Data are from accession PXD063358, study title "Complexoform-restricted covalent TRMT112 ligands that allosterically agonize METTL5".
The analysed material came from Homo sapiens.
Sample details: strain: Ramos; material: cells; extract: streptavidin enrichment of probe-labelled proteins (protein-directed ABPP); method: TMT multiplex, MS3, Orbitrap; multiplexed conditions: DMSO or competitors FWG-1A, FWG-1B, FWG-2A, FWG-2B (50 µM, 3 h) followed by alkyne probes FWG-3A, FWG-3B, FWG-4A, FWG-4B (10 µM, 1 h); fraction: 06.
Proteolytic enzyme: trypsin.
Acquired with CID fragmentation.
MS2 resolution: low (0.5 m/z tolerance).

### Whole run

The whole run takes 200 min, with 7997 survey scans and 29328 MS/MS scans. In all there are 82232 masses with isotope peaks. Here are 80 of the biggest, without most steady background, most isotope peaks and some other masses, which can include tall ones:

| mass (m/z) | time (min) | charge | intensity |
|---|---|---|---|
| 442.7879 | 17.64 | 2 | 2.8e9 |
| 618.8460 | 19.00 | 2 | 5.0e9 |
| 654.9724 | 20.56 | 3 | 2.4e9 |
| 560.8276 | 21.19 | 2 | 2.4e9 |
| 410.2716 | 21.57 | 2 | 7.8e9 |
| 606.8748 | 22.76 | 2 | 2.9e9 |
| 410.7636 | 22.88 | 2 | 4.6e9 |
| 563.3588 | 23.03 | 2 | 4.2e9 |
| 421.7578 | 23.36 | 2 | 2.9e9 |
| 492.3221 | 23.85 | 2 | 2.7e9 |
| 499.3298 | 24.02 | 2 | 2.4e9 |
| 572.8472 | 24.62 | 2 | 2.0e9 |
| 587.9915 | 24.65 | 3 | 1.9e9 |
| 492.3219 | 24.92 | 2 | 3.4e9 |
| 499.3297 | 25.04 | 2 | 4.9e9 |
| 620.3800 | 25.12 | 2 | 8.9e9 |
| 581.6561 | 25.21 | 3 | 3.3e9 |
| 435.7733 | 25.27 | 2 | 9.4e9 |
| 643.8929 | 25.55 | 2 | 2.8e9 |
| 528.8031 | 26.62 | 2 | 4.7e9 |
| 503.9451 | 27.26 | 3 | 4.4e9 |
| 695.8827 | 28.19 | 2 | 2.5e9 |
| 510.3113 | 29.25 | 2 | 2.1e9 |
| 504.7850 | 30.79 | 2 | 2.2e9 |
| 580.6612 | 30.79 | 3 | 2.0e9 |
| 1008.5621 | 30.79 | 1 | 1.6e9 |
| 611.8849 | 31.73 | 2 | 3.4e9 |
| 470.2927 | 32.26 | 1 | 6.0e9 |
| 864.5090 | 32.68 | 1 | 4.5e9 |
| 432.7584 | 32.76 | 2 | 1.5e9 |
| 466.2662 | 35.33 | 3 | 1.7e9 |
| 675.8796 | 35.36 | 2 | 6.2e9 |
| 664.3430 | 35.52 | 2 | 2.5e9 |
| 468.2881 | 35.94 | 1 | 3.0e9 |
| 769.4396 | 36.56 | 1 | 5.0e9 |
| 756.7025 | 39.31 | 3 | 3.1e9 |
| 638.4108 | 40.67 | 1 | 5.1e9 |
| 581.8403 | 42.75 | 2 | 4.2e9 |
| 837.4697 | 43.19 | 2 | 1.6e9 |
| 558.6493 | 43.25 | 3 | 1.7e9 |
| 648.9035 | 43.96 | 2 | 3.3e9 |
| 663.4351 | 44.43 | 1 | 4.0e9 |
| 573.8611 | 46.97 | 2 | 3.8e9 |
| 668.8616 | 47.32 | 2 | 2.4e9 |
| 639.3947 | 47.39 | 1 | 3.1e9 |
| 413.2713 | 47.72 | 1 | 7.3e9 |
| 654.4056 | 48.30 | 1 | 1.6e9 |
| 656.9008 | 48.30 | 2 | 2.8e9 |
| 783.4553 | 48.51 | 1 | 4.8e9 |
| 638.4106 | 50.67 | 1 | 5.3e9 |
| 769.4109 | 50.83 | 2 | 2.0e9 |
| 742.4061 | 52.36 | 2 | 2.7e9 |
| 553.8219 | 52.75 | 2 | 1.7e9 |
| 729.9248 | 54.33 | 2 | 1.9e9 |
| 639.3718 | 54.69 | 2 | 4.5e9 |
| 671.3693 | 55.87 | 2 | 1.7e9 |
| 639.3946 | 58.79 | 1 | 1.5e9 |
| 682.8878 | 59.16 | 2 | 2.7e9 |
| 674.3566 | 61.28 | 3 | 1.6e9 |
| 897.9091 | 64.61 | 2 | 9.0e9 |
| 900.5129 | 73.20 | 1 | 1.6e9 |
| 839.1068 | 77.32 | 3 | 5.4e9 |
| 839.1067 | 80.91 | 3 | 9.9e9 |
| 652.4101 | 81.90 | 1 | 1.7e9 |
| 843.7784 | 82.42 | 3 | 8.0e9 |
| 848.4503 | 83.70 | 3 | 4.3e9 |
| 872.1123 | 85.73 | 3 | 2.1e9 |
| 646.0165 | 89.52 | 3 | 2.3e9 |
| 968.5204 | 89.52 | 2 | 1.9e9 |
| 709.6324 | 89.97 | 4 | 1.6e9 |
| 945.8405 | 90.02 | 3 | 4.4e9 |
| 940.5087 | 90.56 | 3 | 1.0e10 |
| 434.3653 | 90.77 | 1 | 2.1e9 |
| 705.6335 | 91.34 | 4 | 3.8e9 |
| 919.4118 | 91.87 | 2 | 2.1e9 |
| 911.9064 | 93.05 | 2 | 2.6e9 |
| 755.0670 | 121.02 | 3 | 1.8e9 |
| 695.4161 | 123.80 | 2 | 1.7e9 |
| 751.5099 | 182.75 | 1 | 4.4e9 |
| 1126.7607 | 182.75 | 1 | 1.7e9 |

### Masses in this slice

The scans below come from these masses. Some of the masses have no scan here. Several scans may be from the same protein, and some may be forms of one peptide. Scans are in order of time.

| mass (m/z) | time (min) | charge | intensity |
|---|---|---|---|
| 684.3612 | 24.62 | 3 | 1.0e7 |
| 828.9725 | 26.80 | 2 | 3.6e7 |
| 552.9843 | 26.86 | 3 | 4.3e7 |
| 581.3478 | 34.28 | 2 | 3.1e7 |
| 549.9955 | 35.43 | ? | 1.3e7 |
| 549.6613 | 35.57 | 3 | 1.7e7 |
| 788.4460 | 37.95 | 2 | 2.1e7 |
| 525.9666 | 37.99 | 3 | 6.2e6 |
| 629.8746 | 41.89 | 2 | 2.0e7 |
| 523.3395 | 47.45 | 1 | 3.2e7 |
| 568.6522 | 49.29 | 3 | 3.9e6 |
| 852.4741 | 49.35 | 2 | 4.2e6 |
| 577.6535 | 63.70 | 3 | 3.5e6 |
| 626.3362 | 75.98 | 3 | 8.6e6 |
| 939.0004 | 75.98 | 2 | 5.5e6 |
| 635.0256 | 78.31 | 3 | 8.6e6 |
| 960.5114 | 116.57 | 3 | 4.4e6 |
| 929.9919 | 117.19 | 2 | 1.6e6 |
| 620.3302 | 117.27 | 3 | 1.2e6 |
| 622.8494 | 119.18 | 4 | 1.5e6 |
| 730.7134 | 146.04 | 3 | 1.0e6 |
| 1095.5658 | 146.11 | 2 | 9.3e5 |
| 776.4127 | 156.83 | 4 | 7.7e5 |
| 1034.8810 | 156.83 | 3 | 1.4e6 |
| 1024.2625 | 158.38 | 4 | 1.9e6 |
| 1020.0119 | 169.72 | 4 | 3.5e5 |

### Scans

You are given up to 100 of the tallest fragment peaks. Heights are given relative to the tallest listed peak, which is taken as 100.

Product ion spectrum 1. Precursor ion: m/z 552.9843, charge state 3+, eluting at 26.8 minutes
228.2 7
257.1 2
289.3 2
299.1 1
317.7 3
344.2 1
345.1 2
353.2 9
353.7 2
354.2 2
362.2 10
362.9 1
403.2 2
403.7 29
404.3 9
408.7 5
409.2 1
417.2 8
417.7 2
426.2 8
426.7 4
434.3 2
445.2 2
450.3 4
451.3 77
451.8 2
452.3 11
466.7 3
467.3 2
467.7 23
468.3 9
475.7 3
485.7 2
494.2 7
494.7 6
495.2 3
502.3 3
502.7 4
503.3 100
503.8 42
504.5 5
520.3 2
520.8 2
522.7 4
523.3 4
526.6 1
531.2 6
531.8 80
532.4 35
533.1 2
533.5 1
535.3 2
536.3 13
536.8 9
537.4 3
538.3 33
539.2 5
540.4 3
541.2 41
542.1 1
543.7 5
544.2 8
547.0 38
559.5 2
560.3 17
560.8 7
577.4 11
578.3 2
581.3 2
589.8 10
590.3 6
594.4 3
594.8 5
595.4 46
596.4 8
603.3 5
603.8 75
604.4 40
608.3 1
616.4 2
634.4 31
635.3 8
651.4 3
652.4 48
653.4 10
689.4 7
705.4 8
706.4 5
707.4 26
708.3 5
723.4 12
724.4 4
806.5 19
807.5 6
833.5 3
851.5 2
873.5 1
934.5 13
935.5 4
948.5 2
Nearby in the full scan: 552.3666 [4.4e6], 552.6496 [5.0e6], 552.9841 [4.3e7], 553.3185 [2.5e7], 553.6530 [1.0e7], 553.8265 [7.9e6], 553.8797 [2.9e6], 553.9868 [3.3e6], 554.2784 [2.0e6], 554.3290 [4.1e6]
Assigned peaks:
451.3  y1
538.3  y2
595.4  y3
652.4  y4
723.4  y5
362.2  y5++
851.5  y6
426.2  y6++
475.7  y7++
707.4  b4
806.5  b5
403.7  b5++
934.5  b6
467.7  b6++
531.8  b8++
603.8  b10++
577.4  y3-H2O
634.4  y4-H2O
353.2  y5-H2O++
417.2  y6-H2O++
590.3  b3-H2O
689.4  b4-H2O
503.3  b7++ or b2-H2O
547.0  precursor-H2O+++
539.2  y2 iso1
596.4  y3 iso1
635.3  y4-H2O iso1
653.4  y4 iso1
708.3  b4 iso1
724.4  y5 iso1
807.5  b5 iso1
935.5  b6 iso1
Possible sequences: {"[TMTpro]-ESSVVQAGGSK[TMTpro]": "very high, 99%"}
Source protein: ORC ubiquitin ligase 1 (OBI1, Q5W0B1)

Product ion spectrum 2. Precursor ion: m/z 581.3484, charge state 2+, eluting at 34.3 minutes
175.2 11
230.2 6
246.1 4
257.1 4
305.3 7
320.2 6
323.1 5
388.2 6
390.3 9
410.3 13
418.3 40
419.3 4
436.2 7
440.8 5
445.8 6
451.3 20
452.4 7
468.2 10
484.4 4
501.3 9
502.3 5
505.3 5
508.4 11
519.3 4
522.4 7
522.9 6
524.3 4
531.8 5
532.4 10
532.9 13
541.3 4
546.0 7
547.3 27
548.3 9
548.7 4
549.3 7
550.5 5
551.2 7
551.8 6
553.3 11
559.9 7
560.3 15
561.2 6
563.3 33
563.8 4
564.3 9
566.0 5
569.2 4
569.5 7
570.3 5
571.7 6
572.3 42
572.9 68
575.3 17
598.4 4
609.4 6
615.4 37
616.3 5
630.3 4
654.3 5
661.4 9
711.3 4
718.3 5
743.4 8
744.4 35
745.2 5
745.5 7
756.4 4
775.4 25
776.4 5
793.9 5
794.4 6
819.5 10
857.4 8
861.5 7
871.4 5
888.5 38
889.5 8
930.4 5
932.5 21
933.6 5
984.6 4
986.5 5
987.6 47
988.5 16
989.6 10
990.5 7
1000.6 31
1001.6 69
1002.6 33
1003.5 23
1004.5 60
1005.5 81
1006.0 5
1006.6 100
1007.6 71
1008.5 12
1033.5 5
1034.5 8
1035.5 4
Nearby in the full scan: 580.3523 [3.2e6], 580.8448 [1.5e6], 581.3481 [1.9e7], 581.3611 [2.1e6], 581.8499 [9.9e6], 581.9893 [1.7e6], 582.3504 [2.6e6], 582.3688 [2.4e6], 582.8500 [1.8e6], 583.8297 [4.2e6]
Assigned peaks:
175.2  y1
501.3  y5
615.4  y6
744.4  y7
418.3  b1
547.3  b2
661.4  b3
718.3  b4
775.4  b5
888.5  b6
987.6  b7
257.1  y2-NH3
871.4  b6-NH3
390.3  a1
519.3  a2
572.3  precursor-H2O++
419.3  b1 iso1
548.3  b2 iso1
616.3  y6 iso1
776.4  b5 iso1
889.5  b6 iso1
988.5  b7 iso1
Possible sequences: {"[TMTpro]-LENGGLVR": "very high, 99%"}
Source protein: ORC ubiquitin ligase 1 (OBI1, Q5W0B1)

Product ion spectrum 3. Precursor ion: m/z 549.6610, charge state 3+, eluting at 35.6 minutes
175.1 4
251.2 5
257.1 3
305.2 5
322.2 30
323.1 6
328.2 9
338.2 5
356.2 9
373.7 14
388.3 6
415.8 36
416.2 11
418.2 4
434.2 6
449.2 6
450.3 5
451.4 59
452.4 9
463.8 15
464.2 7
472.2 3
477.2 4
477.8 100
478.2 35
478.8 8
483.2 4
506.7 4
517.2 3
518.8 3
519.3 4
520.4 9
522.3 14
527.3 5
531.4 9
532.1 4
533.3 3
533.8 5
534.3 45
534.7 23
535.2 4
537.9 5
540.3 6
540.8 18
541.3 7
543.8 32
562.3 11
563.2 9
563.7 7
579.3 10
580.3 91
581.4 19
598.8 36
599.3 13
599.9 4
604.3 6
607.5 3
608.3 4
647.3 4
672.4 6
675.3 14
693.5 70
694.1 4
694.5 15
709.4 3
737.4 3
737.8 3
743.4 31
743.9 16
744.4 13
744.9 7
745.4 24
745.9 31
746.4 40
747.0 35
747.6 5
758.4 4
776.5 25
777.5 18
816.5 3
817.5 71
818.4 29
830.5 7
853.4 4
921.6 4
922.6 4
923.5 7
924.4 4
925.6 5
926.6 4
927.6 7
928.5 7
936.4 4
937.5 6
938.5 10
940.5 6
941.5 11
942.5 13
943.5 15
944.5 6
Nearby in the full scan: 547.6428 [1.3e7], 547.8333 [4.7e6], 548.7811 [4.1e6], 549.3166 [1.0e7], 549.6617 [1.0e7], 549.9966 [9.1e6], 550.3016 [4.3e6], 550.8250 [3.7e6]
Assigned peaks:
451.4  y1
580.3  y2
693.5  y3
830.5  y4
415.8  y4++
522.3  y7++
607.5  y9++
604.3  b3
675.3  b4
746.4  b5
373.7  b5++
817.5  b6
477.8  b7++
534.3  b8++
598.8  b9++
562.3  y2-H2O
543.8  precursor-H2O+++
452.4  y1 iso1
581.4  y2 iso1
818.4  b6 iso1
Possible sequences: {"[TMTpro]-EVAAAAHLEK[TMTpro]": "very high, 99%"}
Source protein: Phosphoprotein associated with glycosphingolipid-enriched microdomains 1 (PAG1, Q9NWQ8)

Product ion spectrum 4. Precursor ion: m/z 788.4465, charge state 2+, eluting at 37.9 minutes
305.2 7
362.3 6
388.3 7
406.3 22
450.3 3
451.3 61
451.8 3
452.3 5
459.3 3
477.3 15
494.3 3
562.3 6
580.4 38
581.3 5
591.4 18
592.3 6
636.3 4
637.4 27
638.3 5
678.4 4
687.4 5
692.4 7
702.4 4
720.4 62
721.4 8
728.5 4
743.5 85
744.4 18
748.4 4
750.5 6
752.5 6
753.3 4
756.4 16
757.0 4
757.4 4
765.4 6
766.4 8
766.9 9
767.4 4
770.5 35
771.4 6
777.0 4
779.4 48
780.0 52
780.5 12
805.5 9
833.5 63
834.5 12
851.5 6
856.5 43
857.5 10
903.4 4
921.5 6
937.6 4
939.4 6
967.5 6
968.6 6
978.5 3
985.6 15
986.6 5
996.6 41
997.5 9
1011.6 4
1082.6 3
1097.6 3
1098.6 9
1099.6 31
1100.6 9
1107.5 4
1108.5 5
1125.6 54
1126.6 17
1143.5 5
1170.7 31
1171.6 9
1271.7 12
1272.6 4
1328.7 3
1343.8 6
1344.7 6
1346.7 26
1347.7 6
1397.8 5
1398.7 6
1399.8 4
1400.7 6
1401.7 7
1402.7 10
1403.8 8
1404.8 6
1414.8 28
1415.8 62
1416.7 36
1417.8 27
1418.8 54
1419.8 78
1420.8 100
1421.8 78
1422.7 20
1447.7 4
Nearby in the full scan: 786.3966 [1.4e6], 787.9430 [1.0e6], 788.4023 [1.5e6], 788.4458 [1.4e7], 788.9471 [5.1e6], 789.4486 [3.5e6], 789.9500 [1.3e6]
Assigned peaks:
451.3  y1
580.4  y2
743.5  y3
856.5  y4
985.6  y5
1099.6  y6
1170.7  y7
406.3  b1
477.3  b2
591.4  b3
720.4  b4
833.5  b5
996.6  b6
1125.6  b7
562.3  y2-H2O
967.5  y5-H2O
1082.6  y6-NH3
459.3  b2-H2O
702.4  b4-H2O
978.5  b6-H2O
1108.5  b7-NH3
805.5  a5
1097.6  a7
779.4  precursor-H2O++
581.3  y2 iso1
592.3  b3 iso1
721.4  b4 iso1
744.4  y3 iso1
834.5  b5 iso1
857.5  y4 iso1
986.6  y5 iso1
997.5  b6 iso1
1100.6  y6 iso1
1126.6  b7 iso1
1171.6  y7 iso1
Possible sequences: {"[TMTpro]-TANEIYEK[TMTpro]": "very high, 99%"}
Source protein: ORC ubiquitin ligase 1 (OBI1, Q5W0B1)

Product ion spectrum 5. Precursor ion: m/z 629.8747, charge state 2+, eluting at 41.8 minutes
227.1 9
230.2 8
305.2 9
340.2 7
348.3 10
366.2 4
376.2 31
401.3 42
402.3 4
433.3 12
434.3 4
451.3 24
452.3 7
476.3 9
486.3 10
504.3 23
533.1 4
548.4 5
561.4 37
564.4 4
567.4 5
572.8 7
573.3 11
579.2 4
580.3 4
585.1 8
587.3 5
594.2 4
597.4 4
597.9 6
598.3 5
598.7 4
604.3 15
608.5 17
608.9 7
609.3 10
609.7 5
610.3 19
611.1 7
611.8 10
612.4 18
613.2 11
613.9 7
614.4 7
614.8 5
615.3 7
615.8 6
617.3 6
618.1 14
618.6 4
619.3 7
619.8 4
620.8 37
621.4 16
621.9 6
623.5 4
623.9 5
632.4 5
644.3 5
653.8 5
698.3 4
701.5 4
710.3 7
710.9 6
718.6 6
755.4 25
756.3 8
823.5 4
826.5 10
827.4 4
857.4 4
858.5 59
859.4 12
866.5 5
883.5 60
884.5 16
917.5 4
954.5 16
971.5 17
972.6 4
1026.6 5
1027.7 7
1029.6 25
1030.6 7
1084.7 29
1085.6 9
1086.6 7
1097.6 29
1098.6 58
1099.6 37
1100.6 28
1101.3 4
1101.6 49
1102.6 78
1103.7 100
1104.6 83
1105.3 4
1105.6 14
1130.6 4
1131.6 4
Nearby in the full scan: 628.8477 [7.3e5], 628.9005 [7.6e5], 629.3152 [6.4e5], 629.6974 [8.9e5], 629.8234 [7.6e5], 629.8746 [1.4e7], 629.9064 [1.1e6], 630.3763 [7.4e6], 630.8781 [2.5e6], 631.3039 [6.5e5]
Assigned peaks:
401.3  y3
755.4  y7
826.5  y8
883.5  y9
376.2  b1
433.3  b2
504.3  b3
561.4  b4
632.4  b5
858.5  b7
971.5  b8
1084.7  b9
610.3  y5-NH3
866.5  y9-NH3
486.3  b3-H2O
348.3  a1
476.3  a3
604.3  a5
701.5  a6
620.8  precursor-H2O++
402.3  y3 iso1
434.3  b2 iso1
756.3  y7 iso1
827.4  y8 iso1
859.4  b7 iso1
884.5  y9 iso1
972.6  b8 iso1
1085.6  b9 iso1
Possible sequences: {"[TMTpro]-AGAGAPELLR": "very high, 99%"}
Source protein: Nuclear factor NF-kappa-B p100 subunit (NFKB2, Q00653)

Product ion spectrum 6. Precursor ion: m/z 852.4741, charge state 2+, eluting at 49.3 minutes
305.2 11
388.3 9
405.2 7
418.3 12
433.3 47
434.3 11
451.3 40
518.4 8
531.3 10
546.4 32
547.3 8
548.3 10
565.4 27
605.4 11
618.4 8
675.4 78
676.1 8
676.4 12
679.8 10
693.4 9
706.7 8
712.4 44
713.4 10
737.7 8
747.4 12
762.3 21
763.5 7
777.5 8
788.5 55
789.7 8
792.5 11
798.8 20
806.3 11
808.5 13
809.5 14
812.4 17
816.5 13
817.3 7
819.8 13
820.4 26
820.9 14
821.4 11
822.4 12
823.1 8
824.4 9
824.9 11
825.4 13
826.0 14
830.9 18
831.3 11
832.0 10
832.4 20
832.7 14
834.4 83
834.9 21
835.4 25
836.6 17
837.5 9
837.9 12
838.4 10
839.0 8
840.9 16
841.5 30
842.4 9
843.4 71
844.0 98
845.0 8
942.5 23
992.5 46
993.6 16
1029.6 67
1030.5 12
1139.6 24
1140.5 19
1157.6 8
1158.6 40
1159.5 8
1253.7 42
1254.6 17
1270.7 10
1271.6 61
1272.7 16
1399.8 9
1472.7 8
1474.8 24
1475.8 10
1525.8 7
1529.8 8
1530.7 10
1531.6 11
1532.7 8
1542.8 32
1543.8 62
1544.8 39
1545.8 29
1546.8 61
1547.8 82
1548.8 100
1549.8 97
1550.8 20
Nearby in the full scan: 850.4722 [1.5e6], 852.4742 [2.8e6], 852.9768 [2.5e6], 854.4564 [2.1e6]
Assigned peaks:
451.3  y1
565.4  y2
712.4  y3
841.5  y4
942.5  y5
1029.6  y6
1158.6  y7
1271.6  y8
433.3  b1
546.4  b2
675.4  b3
762.3  b4
992.5  b6
1139.6  b7
1253.7  b8
548.3  y2-NH3
405.2  a1
518.4  a2
843.4  precursor-H2O++
713.4  y3 iso1
763.5  b4 iso1
842.4  y4 iso1
993.6  b6 iso1
1030.5  y6 iso1
1140.5  b7 iso1
1159.5  y7 iso1
1254.6  b8 iso1
1272.7  y8 iso1
Possible sequences: {"[TMTpro]-QLESTEFNK[TMTpro]": "very high, 99%"}
Source protein: PHD finger protein 3 (PHF3, Q92576)

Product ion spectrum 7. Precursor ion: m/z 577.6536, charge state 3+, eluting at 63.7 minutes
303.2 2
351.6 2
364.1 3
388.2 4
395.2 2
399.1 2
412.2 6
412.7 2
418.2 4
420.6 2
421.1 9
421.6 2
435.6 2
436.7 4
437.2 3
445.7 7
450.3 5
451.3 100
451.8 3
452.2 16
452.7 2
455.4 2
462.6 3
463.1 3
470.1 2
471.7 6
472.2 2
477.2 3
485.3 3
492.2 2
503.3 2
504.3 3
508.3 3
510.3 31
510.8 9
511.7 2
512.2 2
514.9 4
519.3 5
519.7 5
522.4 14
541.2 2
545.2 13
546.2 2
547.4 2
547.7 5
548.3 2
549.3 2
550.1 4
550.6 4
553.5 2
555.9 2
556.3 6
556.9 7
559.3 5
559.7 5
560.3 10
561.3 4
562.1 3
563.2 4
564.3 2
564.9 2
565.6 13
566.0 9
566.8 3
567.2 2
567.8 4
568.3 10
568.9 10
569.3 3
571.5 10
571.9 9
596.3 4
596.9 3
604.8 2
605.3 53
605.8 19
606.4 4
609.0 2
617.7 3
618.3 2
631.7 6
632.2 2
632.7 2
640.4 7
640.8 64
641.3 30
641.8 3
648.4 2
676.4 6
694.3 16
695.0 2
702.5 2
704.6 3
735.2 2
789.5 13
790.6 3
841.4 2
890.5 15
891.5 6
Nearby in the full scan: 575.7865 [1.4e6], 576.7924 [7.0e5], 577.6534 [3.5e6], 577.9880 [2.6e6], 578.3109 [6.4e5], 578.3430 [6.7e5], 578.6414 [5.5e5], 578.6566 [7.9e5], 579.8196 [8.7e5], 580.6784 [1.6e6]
Assigned peaks:
451.3  y1
522.4  y2
694.3  y4
841.4  y5
421.1  y5++
418.2  b1
789.5  b4
890.5  b5
605.3  b8++
640.8  b9++
510.3  b6-H2O++
568.3  b7-H2O++ or b7-NH3++
571.9  precursor-H2O+++
790.6  b4 iso1
891.5  b5 iso1
Possible sequences: {"[TMTpro]-LEELTM[Oxidation]DGAK[TMTpro]": "very high, 99%"}
Source protein: Nucleolar protein 56 (NOP56, O00567)

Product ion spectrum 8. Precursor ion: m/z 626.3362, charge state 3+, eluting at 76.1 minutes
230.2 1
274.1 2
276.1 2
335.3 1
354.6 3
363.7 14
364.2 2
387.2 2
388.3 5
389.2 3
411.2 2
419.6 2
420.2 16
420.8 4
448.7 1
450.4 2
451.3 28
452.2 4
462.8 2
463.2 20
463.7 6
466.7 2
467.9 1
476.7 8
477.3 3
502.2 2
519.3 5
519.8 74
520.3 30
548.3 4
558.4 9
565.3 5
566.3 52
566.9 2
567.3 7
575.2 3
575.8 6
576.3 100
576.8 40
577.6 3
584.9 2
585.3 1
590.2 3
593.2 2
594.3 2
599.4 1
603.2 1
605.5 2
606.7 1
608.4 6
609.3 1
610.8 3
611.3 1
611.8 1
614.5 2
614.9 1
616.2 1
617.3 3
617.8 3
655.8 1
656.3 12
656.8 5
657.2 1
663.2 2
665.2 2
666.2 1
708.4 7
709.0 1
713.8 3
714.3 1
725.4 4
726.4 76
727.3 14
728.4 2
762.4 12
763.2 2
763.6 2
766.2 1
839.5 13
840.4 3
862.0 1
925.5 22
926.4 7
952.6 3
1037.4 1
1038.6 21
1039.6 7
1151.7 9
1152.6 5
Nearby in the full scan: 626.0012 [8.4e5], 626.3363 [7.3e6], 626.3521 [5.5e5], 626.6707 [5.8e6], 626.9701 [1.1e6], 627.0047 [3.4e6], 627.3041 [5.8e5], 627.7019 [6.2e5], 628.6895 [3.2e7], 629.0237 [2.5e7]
Assigned peaks:
451.3  y1
566.3  y2
726.4  y3
363.7  y3++
839.5  y4
420.2  y4++
952.6  y5
476.7  y5++
558.4  y6++
762.4  b5
925.5  b6
463.2  b6++
1038.6  b7
519.8  b7++
1151.7  b8
576.3  b8++
656.3  b9++
713.8  b10++
548.3  y2-H2O
708.4  y3-H2O
452.2  y1 iso1
727.3  y3 iso1
763.2  b5 iso1
840.4  y4 iso1
926.4  b6 iso1
1039.6  b7 iso1
1152.6  b8 iso1
Possible sequences: {"[TMTpro]-GGDEVYLLC[Carbamidomethyl]DK[TMTpro]": "very high, 99%"}
Source protein: Nuclear factor NF-kappa-B p100 subunit (NFKB2, Q00653)

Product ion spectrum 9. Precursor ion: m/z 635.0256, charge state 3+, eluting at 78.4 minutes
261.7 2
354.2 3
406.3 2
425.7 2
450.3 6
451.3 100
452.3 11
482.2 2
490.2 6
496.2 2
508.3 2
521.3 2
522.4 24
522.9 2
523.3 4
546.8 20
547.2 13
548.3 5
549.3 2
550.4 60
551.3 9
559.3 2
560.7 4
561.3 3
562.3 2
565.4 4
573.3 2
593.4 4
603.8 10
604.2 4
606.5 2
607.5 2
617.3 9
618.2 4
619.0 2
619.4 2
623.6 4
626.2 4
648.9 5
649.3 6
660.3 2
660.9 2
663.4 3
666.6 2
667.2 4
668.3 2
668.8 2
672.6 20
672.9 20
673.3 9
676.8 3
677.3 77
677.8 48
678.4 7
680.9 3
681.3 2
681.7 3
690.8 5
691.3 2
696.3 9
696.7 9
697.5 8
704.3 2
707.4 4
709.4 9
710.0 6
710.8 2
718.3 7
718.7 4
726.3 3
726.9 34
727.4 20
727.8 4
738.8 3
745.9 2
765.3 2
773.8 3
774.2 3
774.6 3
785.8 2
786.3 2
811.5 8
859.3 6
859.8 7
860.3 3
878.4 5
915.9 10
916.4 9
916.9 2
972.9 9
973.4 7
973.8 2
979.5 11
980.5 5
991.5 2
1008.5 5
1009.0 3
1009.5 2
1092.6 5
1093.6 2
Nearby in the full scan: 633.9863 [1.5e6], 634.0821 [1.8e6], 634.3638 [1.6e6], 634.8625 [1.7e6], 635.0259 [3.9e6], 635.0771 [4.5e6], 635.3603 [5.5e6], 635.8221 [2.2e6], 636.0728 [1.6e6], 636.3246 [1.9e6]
Assigned peaks:
451.3  y1
550.4  y2
811.5  y4
406.3  b1
979.5  b6
1092.6  b7
546.8  b7++
603.8  b8++
677.3  b9++
726.9  b10++
452.3  y1 iso1
551.3  y2 iso1
980.5  b6 iso1
1093.6  b7 iso1
Possible sequences: {"[TMTpro]-TVTDEEINFVK[TMTpro]": "very high, 99%"}
Source protein: Ubiquitin carboxyl-terminal hydrolase 28 (USP28, Q96RU2)

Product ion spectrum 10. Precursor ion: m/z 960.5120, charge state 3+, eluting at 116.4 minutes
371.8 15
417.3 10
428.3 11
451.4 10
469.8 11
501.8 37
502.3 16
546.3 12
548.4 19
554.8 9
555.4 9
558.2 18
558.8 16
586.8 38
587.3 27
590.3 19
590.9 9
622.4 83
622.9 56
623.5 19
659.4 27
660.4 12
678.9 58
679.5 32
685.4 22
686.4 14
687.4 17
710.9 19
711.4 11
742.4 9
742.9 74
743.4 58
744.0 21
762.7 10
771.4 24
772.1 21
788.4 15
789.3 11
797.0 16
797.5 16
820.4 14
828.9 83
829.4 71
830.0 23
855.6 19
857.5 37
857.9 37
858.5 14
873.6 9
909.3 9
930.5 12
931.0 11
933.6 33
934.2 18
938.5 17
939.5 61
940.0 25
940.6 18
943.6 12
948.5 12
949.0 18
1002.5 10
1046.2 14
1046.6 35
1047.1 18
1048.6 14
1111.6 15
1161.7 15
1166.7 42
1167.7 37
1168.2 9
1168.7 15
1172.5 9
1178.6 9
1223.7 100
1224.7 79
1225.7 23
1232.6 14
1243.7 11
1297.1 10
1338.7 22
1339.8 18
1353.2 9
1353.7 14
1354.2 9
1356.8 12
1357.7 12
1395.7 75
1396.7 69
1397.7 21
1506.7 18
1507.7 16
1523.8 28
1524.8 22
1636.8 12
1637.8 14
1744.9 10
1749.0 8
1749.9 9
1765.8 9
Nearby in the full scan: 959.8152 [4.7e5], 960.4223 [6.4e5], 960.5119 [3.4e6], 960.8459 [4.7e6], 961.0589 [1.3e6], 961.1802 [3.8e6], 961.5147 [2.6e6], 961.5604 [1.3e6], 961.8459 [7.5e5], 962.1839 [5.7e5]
Assigned peaks:
417.3  y3
546.3  y4
659.4  y5
788.4  y6
1166.7  y10
1223.7  y11
1338.7  y12
1395.7  y13
1523.8  y14
1636.8  y15
939.5  y18++
548.4  b3
685.4  b4
742.4  b5
371.8  b5++
855.6  b6
428.3  b6++
1002.5  b7
501.8  b7++
586.8  b9++
1243.7  b10
622.4  b10++
1356.8  b11
678.9  b11++
742.9  b12++
828.9  b14++
857.9  b15++
1046.6  b19++
1353.2  b24++
938.5  y8-H2O
762.7  y14++ or b13-H2O++
771.4  b13++ or y6-NH3
660.4  y5 iso1
1224.7  y11 iso1
1339.8  y12 iso1
1357.7  b11 iso1
1396.7  y13 iso1
1524.8  y14 iso1
1637.8  y15 iso1
Possible sequences: {"[TMTpro]-AATHGLM[Oxidation]LGALQGDGPLPAELEELR": "very high, 99%"}
Source protein: RUS family member 1 (RUSF1, Q96GQ5)

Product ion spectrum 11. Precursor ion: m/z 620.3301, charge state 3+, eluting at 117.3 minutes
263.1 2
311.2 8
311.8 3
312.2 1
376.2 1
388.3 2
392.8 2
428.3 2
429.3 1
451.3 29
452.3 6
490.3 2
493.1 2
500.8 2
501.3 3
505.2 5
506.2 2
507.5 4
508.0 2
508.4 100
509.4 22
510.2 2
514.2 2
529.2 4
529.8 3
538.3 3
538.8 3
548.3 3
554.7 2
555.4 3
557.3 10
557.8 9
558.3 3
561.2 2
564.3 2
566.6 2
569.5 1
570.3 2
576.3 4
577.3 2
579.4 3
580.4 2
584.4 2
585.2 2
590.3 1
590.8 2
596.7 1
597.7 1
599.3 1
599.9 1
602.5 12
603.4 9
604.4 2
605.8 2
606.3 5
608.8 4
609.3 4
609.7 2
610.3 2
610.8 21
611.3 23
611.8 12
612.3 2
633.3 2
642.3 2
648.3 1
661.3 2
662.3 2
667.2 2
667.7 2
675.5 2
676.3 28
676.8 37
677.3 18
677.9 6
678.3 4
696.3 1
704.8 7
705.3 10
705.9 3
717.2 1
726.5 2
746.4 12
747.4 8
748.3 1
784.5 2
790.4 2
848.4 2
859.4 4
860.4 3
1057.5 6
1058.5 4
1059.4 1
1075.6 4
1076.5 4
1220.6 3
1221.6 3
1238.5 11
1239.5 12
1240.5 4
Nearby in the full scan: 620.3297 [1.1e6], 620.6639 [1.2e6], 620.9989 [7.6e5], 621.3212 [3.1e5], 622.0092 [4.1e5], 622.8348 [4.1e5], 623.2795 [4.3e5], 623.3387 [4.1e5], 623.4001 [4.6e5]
Assigned peaks:
451.3  y1
508.4  y2
311.2  y3++
500.8  y6++
557.3  y7++
505.2  b4
576.3  b5
746.4  b7
859.4  b8
1075.6  b10
538.3  b10++
1238.5  b11
676.8  b12++
705.3  b13++
1057.5  b10-H2O
529.2  b10-H2O++
1220.6  b11-H2O
610.8  b11-H2O++
452.3  y1 iso1
506.2  b4 iso1
509.4  y2 iso1
577.3  b5 iso1
860.4  b8 iso1
1058.5  b10-H2O iso1
1221.6  b11-H2O iso1
Possible sequences: {"DM[Oxidation]LEAGILDTYLGK[TMTpro]": "very high, 99%"}
Source protein: T-complex protein 1 subunit theta (CCT8, P50990)

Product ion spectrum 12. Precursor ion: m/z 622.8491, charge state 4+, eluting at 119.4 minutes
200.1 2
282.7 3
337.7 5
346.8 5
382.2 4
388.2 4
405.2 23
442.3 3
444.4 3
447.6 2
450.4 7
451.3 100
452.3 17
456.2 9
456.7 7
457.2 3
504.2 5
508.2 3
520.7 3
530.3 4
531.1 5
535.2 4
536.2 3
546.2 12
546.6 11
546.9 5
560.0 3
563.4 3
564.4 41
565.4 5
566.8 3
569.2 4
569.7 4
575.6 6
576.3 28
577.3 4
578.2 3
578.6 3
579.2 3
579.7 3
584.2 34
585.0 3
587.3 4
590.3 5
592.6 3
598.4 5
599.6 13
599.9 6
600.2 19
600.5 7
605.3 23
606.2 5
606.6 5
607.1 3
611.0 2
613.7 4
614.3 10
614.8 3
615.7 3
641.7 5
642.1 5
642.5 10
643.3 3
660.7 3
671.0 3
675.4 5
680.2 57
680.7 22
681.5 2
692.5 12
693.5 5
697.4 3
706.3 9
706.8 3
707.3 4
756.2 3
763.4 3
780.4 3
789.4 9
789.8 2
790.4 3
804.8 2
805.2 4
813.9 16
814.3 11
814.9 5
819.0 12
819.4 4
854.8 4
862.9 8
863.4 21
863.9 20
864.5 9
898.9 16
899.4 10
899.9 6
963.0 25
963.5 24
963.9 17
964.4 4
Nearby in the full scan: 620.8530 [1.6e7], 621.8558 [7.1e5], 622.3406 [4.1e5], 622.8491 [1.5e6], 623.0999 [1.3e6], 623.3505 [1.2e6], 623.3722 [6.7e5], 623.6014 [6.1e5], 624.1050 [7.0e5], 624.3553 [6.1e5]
Assigned peaks:
451.3  y1
564.4  y2
692.5  y3
789.4  y11++
456.2  b5++
706.3  b9++
813.9  b11++
863.4  b12++
898.9  b13++
963.0  b14++
452.3  y1 iso1
565.4  y2 iso1
693.5  y3 iso1
Possible sequences: {"SDK[TMTpro]YIEELESQVAQLK[TMTpro]": "very high, 99%"}
Source protein: ORC ubiquitin ligase 1 (OBI1, Q5W0B1)

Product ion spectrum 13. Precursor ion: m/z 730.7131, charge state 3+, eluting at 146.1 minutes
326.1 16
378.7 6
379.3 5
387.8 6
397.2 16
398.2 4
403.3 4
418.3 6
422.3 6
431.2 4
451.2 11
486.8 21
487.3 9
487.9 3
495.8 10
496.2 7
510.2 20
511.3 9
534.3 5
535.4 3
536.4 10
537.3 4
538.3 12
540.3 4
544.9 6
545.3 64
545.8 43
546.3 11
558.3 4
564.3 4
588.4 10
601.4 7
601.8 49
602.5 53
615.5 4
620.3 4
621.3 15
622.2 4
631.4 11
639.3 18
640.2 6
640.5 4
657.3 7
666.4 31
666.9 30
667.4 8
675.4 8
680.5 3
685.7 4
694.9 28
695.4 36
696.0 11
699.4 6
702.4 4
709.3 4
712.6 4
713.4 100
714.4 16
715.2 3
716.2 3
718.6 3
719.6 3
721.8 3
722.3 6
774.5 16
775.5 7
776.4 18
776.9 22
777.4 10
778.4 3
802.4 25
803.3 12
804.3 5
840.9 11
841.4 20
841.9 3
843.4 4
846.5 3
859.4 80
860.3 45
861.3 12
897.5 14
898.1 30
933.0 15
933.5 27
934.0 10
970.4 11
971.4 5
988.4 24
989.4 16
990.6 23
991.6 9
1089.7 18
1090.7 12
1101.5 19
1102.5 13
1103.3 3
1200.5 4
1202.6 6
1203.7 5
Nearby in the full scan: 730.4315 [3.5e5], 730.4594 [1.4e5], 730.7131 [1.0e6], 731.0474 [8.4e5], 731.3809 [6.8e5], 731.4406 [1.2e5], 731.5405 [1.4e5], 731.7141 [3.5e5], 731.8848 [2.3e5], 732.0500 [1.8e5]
Assigned peaks:
326.1  y2
397.2  y3
510.2  y4
639.3  y5
802.4  y6
859.4  y7
988.4  y8
1101.5  y9
1200.5  y10
418.3  b1
588.4  b3
675.4  b4
774.5  b5
990.6  b7
1089.7  b8
545.3  b8++
601.8  b9++
666.4  b10++
695.4  b11++
776.9  b12++
840.9  b13++
897.5  b14++
933.0  b15++
621.3  y5-H2O
970.4  y8-H2O
536.4  b8-H2O++
398.2  y3 iso1
511.3  y4 iso1
640.2  y5 iso1
775.5  b5 iso1
803.3  y6 iso1
860.3  y7 iso1
971.4  y8-H2O iso1
989.4  y8 iso1
991.6  b7 iso1
1090.7  b8 iso1
1102.5  y9 iso1
Possible sequences: {"[TMTpro]-IGLSVSEVIEGYEIAC[Trioxidation]R": "high, 90%"}
Source protein: T-complex protein 1 subunit theta (CCT8, P50990)

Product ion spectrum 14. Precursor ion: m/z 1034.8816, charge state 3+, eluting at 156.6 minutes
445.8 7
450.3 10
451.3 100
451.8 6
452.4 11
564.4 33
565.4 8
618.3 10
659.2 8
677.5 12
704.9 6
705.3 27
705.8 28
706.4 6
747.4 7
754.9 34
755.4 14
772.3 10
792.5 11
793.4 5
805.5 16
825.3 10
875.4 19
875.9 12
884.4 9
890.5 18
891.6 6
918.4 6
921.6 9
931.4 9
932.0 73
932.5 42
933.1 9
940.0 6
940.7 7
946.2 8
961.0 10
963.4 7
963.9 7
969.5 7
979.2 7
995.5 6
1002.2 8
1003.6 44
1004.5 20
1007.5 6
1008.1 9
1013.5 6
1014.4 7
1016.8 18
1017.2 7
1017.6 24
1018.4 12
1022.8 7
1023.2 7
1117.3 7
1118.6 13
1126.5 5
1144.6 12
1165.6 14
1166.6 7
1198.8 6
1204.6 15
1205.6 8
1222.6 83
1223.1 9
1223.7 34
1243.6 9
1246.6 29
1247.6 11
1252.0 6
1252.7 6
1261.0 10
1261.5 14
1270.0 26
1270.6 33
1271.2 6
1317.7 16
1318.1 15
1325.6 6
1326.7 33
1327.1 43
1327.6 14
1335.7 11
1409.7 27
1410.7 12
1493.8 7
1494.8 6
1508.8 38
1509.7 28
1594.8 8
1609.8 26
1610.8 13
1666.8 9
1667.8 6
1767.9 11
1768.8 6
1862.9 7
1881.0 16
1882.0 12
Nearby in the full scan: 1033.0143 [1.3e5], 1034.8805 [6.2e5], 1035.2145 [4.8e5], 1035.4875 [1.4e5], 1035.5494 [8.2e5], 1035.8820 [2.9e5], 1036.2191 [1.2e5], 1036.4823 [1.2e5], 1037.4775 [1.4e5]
Assigned peaks:
451.3  y1
564.4  y2
677.5  y3
792.5  y4
921.6  y5
1165.6  y7
1222.6  y8
1335.7  y9
1493.8  y11
747.4  y11++
1594.8  y12
1243.6  y20++
618.3  b3
705.3  b4
890.5  b6
1003.6  b7
1118.6  b8
1246.6  b9
1409.7  b10
1508.8  b11
754.9  b11++
1609.8  b12
805.5  b12++
1666.8  b13
1767.9  b14
884.4  b14++
1881.0  b15
969.5  b16++
1270.6  b21++
1327.1  b22++
1862.9  b15-H2O
932.0  b15-H2O++
1204.6  y8-H2O or b20-H2O++
1317.7  y9-H2O or b22-H2O++
565.4  y2 iso1
793.4  y4 iso1
891.6  b6 iso1
1004.5  b7 iso1
1166.6  y7 iso1
1247.6  b9 iso1
1410.7  b10 iso1
1494.8  y11 iso1
1509.7  b11 iso1
1610.8  b12 iso1
1667.8  b13 iso1
1768.8  b14 iso1
1882.0  b15 iso1
Possible sequences: {"[TMTpro]-AEISNAIDQYVTGTIGEDEDLIK[TMTpro]": "very high, 99%"}
Source protein: Bifunctional purine biosynthesis protein ATIC (ATIC, P31939)

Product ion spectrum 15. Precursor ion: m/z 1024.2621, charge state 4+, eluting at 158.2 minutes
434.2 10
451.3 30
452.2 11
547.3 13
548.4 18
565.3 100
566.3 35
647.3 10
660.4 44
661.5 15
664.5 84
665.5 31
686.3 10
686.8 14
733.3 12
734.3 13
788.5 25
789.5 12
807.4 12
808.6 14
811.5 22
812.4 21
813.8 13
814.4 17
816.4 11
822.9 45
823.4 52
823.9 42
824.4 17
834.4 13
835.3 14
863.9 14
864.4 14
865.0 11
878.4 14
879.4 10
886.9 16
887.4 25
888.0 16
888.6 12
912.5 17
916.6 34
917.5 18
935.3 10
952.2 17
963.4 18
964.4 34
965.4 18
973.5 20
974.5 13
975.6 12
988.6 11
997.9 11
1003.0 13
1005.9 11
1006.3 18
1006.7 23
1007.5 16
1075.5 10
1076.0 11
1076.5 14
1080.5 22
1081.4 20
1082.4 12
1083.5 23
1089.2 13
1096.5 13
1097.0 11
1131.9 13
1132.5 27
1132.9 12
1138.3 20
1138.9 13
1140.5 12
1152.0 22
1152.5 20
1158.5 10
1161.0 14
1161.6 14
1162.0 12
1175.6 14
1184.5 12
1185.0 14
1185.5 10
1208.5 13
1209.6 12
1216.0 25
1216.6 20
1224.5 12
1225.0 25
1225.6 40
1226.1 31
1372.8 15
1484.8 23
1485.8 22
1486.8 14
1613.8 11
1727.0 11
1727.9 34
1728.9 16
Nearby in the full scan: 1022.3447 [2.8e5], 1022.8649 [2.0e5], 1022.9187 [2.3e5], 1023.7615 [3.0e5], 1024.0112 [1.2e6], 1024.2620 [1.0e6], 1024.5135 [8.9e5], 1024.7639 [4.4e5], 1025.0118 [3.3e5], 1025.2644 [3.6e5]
Assigned peaks:
451.3  y1
565.3  y2
664.5  y3
811.5  y4
912.5  y5
823.4  y11++
1076.0  y15++
434.2  b1
547.3  b2
660.4  b3
788.5  b4
916.6  b5
973.5  b6
1484.8  b10
1613.8  b11
1727.0  b12
1161.0  b17++
452.2  y1 iso1
566.3  y2 iso1
661.5  b3 iso1
665.5  y3 iso1
789.5  b4 iso1
917.5  b5 iso1
974.5  b6 iso1
1485.8  b10 iso1
Possible sequences: {"[TMTpro]-EIIQQGPDWLELSEM[Oxidation]TEQPDYDLETFVNK[TMTpro] via the M+2 peak": "very high, 98%"}
Source protein: Kinesin-like protein KIF2C (KIF2C, Q99661)

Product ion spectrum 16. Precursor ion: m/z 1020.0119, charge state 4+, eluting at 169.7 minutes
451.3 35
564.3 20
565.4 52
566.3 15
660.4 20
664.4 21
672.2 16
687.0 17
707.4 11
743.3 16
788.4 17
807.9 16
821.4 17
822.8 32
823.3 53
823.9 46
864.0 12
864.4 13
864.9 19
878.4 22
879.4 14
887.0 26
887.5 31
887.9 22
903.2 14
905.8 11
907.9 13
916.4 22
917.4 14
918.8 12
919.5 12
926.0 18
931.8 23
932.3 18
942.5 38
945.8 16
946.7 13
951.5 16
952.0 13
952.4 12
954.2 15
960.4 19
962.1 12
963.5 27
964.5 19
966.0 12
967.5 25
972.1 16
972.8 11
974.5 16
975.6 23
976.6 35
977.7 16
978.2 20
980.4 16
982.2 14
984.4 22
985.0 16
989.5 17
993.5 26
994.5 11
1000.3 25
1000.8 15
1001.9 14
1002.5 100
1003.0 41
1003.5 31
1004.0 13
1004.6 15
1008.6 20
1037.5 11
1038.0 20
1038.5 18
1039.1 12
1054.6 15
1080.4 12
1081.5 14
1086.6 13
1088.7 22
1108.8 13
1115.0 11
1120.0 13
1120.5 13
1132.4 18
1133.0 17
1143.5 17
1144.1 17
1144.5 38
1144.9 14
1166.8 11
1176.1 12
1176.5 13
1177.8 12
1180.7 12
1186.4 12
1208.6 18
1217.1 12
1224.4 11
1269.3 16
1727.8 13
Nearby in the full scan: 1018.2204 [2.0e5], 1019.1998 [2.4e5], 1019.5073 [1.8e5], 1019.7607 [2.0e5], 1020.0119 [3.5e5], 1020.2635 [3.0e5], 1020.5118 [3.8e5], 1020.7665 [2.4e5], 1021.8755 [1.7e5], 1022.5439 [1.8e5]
Assigned peaks:
451.3  y1
565.4  y2
664.4  y3
823.3  y11++
887.5  y12++
1002.5  y14++
1132.4  y16++
660.4  b3
788.4  b4
974.5  b6
1727.8  b12
972.8  b14++
1038.0  b15++
1088.7  b16++
1217.1  b18++
1054.6  b7-NH3
566.3  y2 iso1
Possible sequences: {"[TMTpro]-EIIQQ[Deamidated]GPDWLELSEMTEQPDYDLETFVNK[TMTpro]": "low, 60%", "[TMTpro]-EIIQ[Deamidated]QGPDWLELSEMTEQPDYDLETFVNK[TMTpro]": "very low, 20%", "[TMTpro]-EIIQQGPDWLELSEMTEQPDYDLETFVNK[TMTpro] via the M+1 peak": "very low, 5%"}
Either deamidation, or the instrument picked a heavier isotope.
Source protein: Kinesin-like protein KIF2C (KIF2C, Q99661)

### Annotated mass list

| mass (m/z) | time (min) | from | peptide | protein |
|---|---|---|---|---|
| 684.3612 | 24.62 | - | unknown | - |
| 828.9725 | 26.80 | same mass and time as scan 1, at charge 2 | [TMTpro]-ESSVVQAGGSK[TMTpro] | OBI1 |
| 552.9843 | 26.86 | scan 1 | [TMTpro]-ESSVVQAGGSK[TMTpro] | OBI1 |
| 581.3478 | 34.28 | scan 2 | [TMTpro]-LENGGLVR | OBI1 |
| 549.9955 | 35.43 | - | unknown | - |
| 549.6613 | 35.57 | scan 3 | [TMTpro]-EVAAAAHLEK[TMTpro] | PAG1 |
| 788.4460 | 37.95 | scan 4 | [TMTpro]-TANEIYEK[TMTpro] | OBI1 |
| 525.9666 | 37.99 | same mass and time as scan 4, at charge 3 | [TMTpro]-TANEIYEK[TMTpro] | OBI1 |
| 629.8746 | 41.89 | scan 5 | [TMTpro]-AGAGAPELLR | NFKB2 |
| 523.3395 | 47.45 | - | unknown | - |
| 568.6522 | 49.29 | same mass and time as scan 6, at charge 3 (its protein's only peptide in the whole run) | [TMTpro]-QLESTEFNK[TMTpro] | PHF3 (rests on one peptide) |
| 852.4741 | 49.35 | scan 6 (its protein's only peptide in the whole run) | [TMTpro]-QLESTEFNK[TMTpro] | PHF3 (rests on one peptide) |
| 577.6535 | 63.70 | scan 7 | [TMTpro]-LEELTM[Oxidation]DGAK[TMTpro] | NOP56 |
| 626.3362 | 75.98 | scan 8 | [TMTpro]-GGDEVYLLC[Carbamidomethyl]DK[TMTpro] | NFKB2 |
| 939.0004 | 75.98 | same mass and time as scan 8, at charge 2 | [TMTpro]-GGDEVYLLC[Carbamidomethyl]DK[TMTpro] | NFKB2 |
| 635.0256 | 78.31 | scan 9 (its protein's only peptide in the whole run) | [TMTpro]-TVTDEEINFVK[TMTpro] | USP28 (rests on one peptide) |
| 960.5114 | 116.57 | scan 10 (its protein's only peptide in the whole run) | [TMTpro]-AATHGLM[Oxidation]LGALQGDGPLPAELEELR | RUSF1 (rests on one peptide) |
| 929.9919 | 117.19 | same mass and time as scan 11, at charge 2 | DM[Oxidation]LEAGILDTYLGK[TMTpro] | CCT8 |
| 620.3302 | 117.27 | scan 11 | DM[Oxidation]LEAGILDTYLGK[TMTpro] | CCT8 |
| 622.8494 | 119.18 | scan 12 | SDK[TMTpro]YIEELESQVAQLK[TMTpro] | OBI1 |
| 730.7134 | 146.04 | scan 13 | [TMTpro]-IGLSVSEVIEGYEIAC[Trioxidation]R | CCT8 |
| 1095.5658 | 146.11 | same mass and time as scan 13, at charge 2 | [TMTpro]-IGLSVSEVIEGYEIAC[Trioxidation]R | CCT8 |
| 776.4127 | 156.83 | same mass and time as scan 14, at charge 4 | [TMTpro]-AEISNAIDQYVTGTIGEDEDLIK[TMTpro] | ATIC |
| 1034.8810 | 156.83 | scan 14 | [TMTpro]-AEISNAIDQYVTGTIGEDEDLIK[TMTpro] | ATIC |
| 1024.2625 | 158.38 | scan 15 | [TMTpro]-EIIQQGPDWLELSEM[Oxidation]TEQPDYDLETFVNK[TMTpro] via the M+2 peak | KIF2C |
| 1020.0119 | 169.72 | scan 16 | [TMTpro]-EIIQQ[Deamidated]GPDWLELSEMTEQPDYDLETFVNK[TMTpro] (uncertain) | KIF2C |

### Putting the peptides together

- Scans 1, 2, 4 and 12: 4 peptides of ORC ubiquitin ligase 1 (OBI1, Q5W0B1). These scans cover residues 166-173, 190-197, 243-258 and 407-417 of its 726 residues.
- Scans 5 and 8: 2 peptides of Nuclear factor NF-kappa-B p100 subunit (NFKB2, Q00653). These scans cover residues 242-252 and 570-579 of its 900 residues.
- Scans 11 and 13: 2 peptides of T-complex protein 1 subunit theta (CCT8, P50990). These scans cover residues 121-137 and 491-504 of its 548 residues.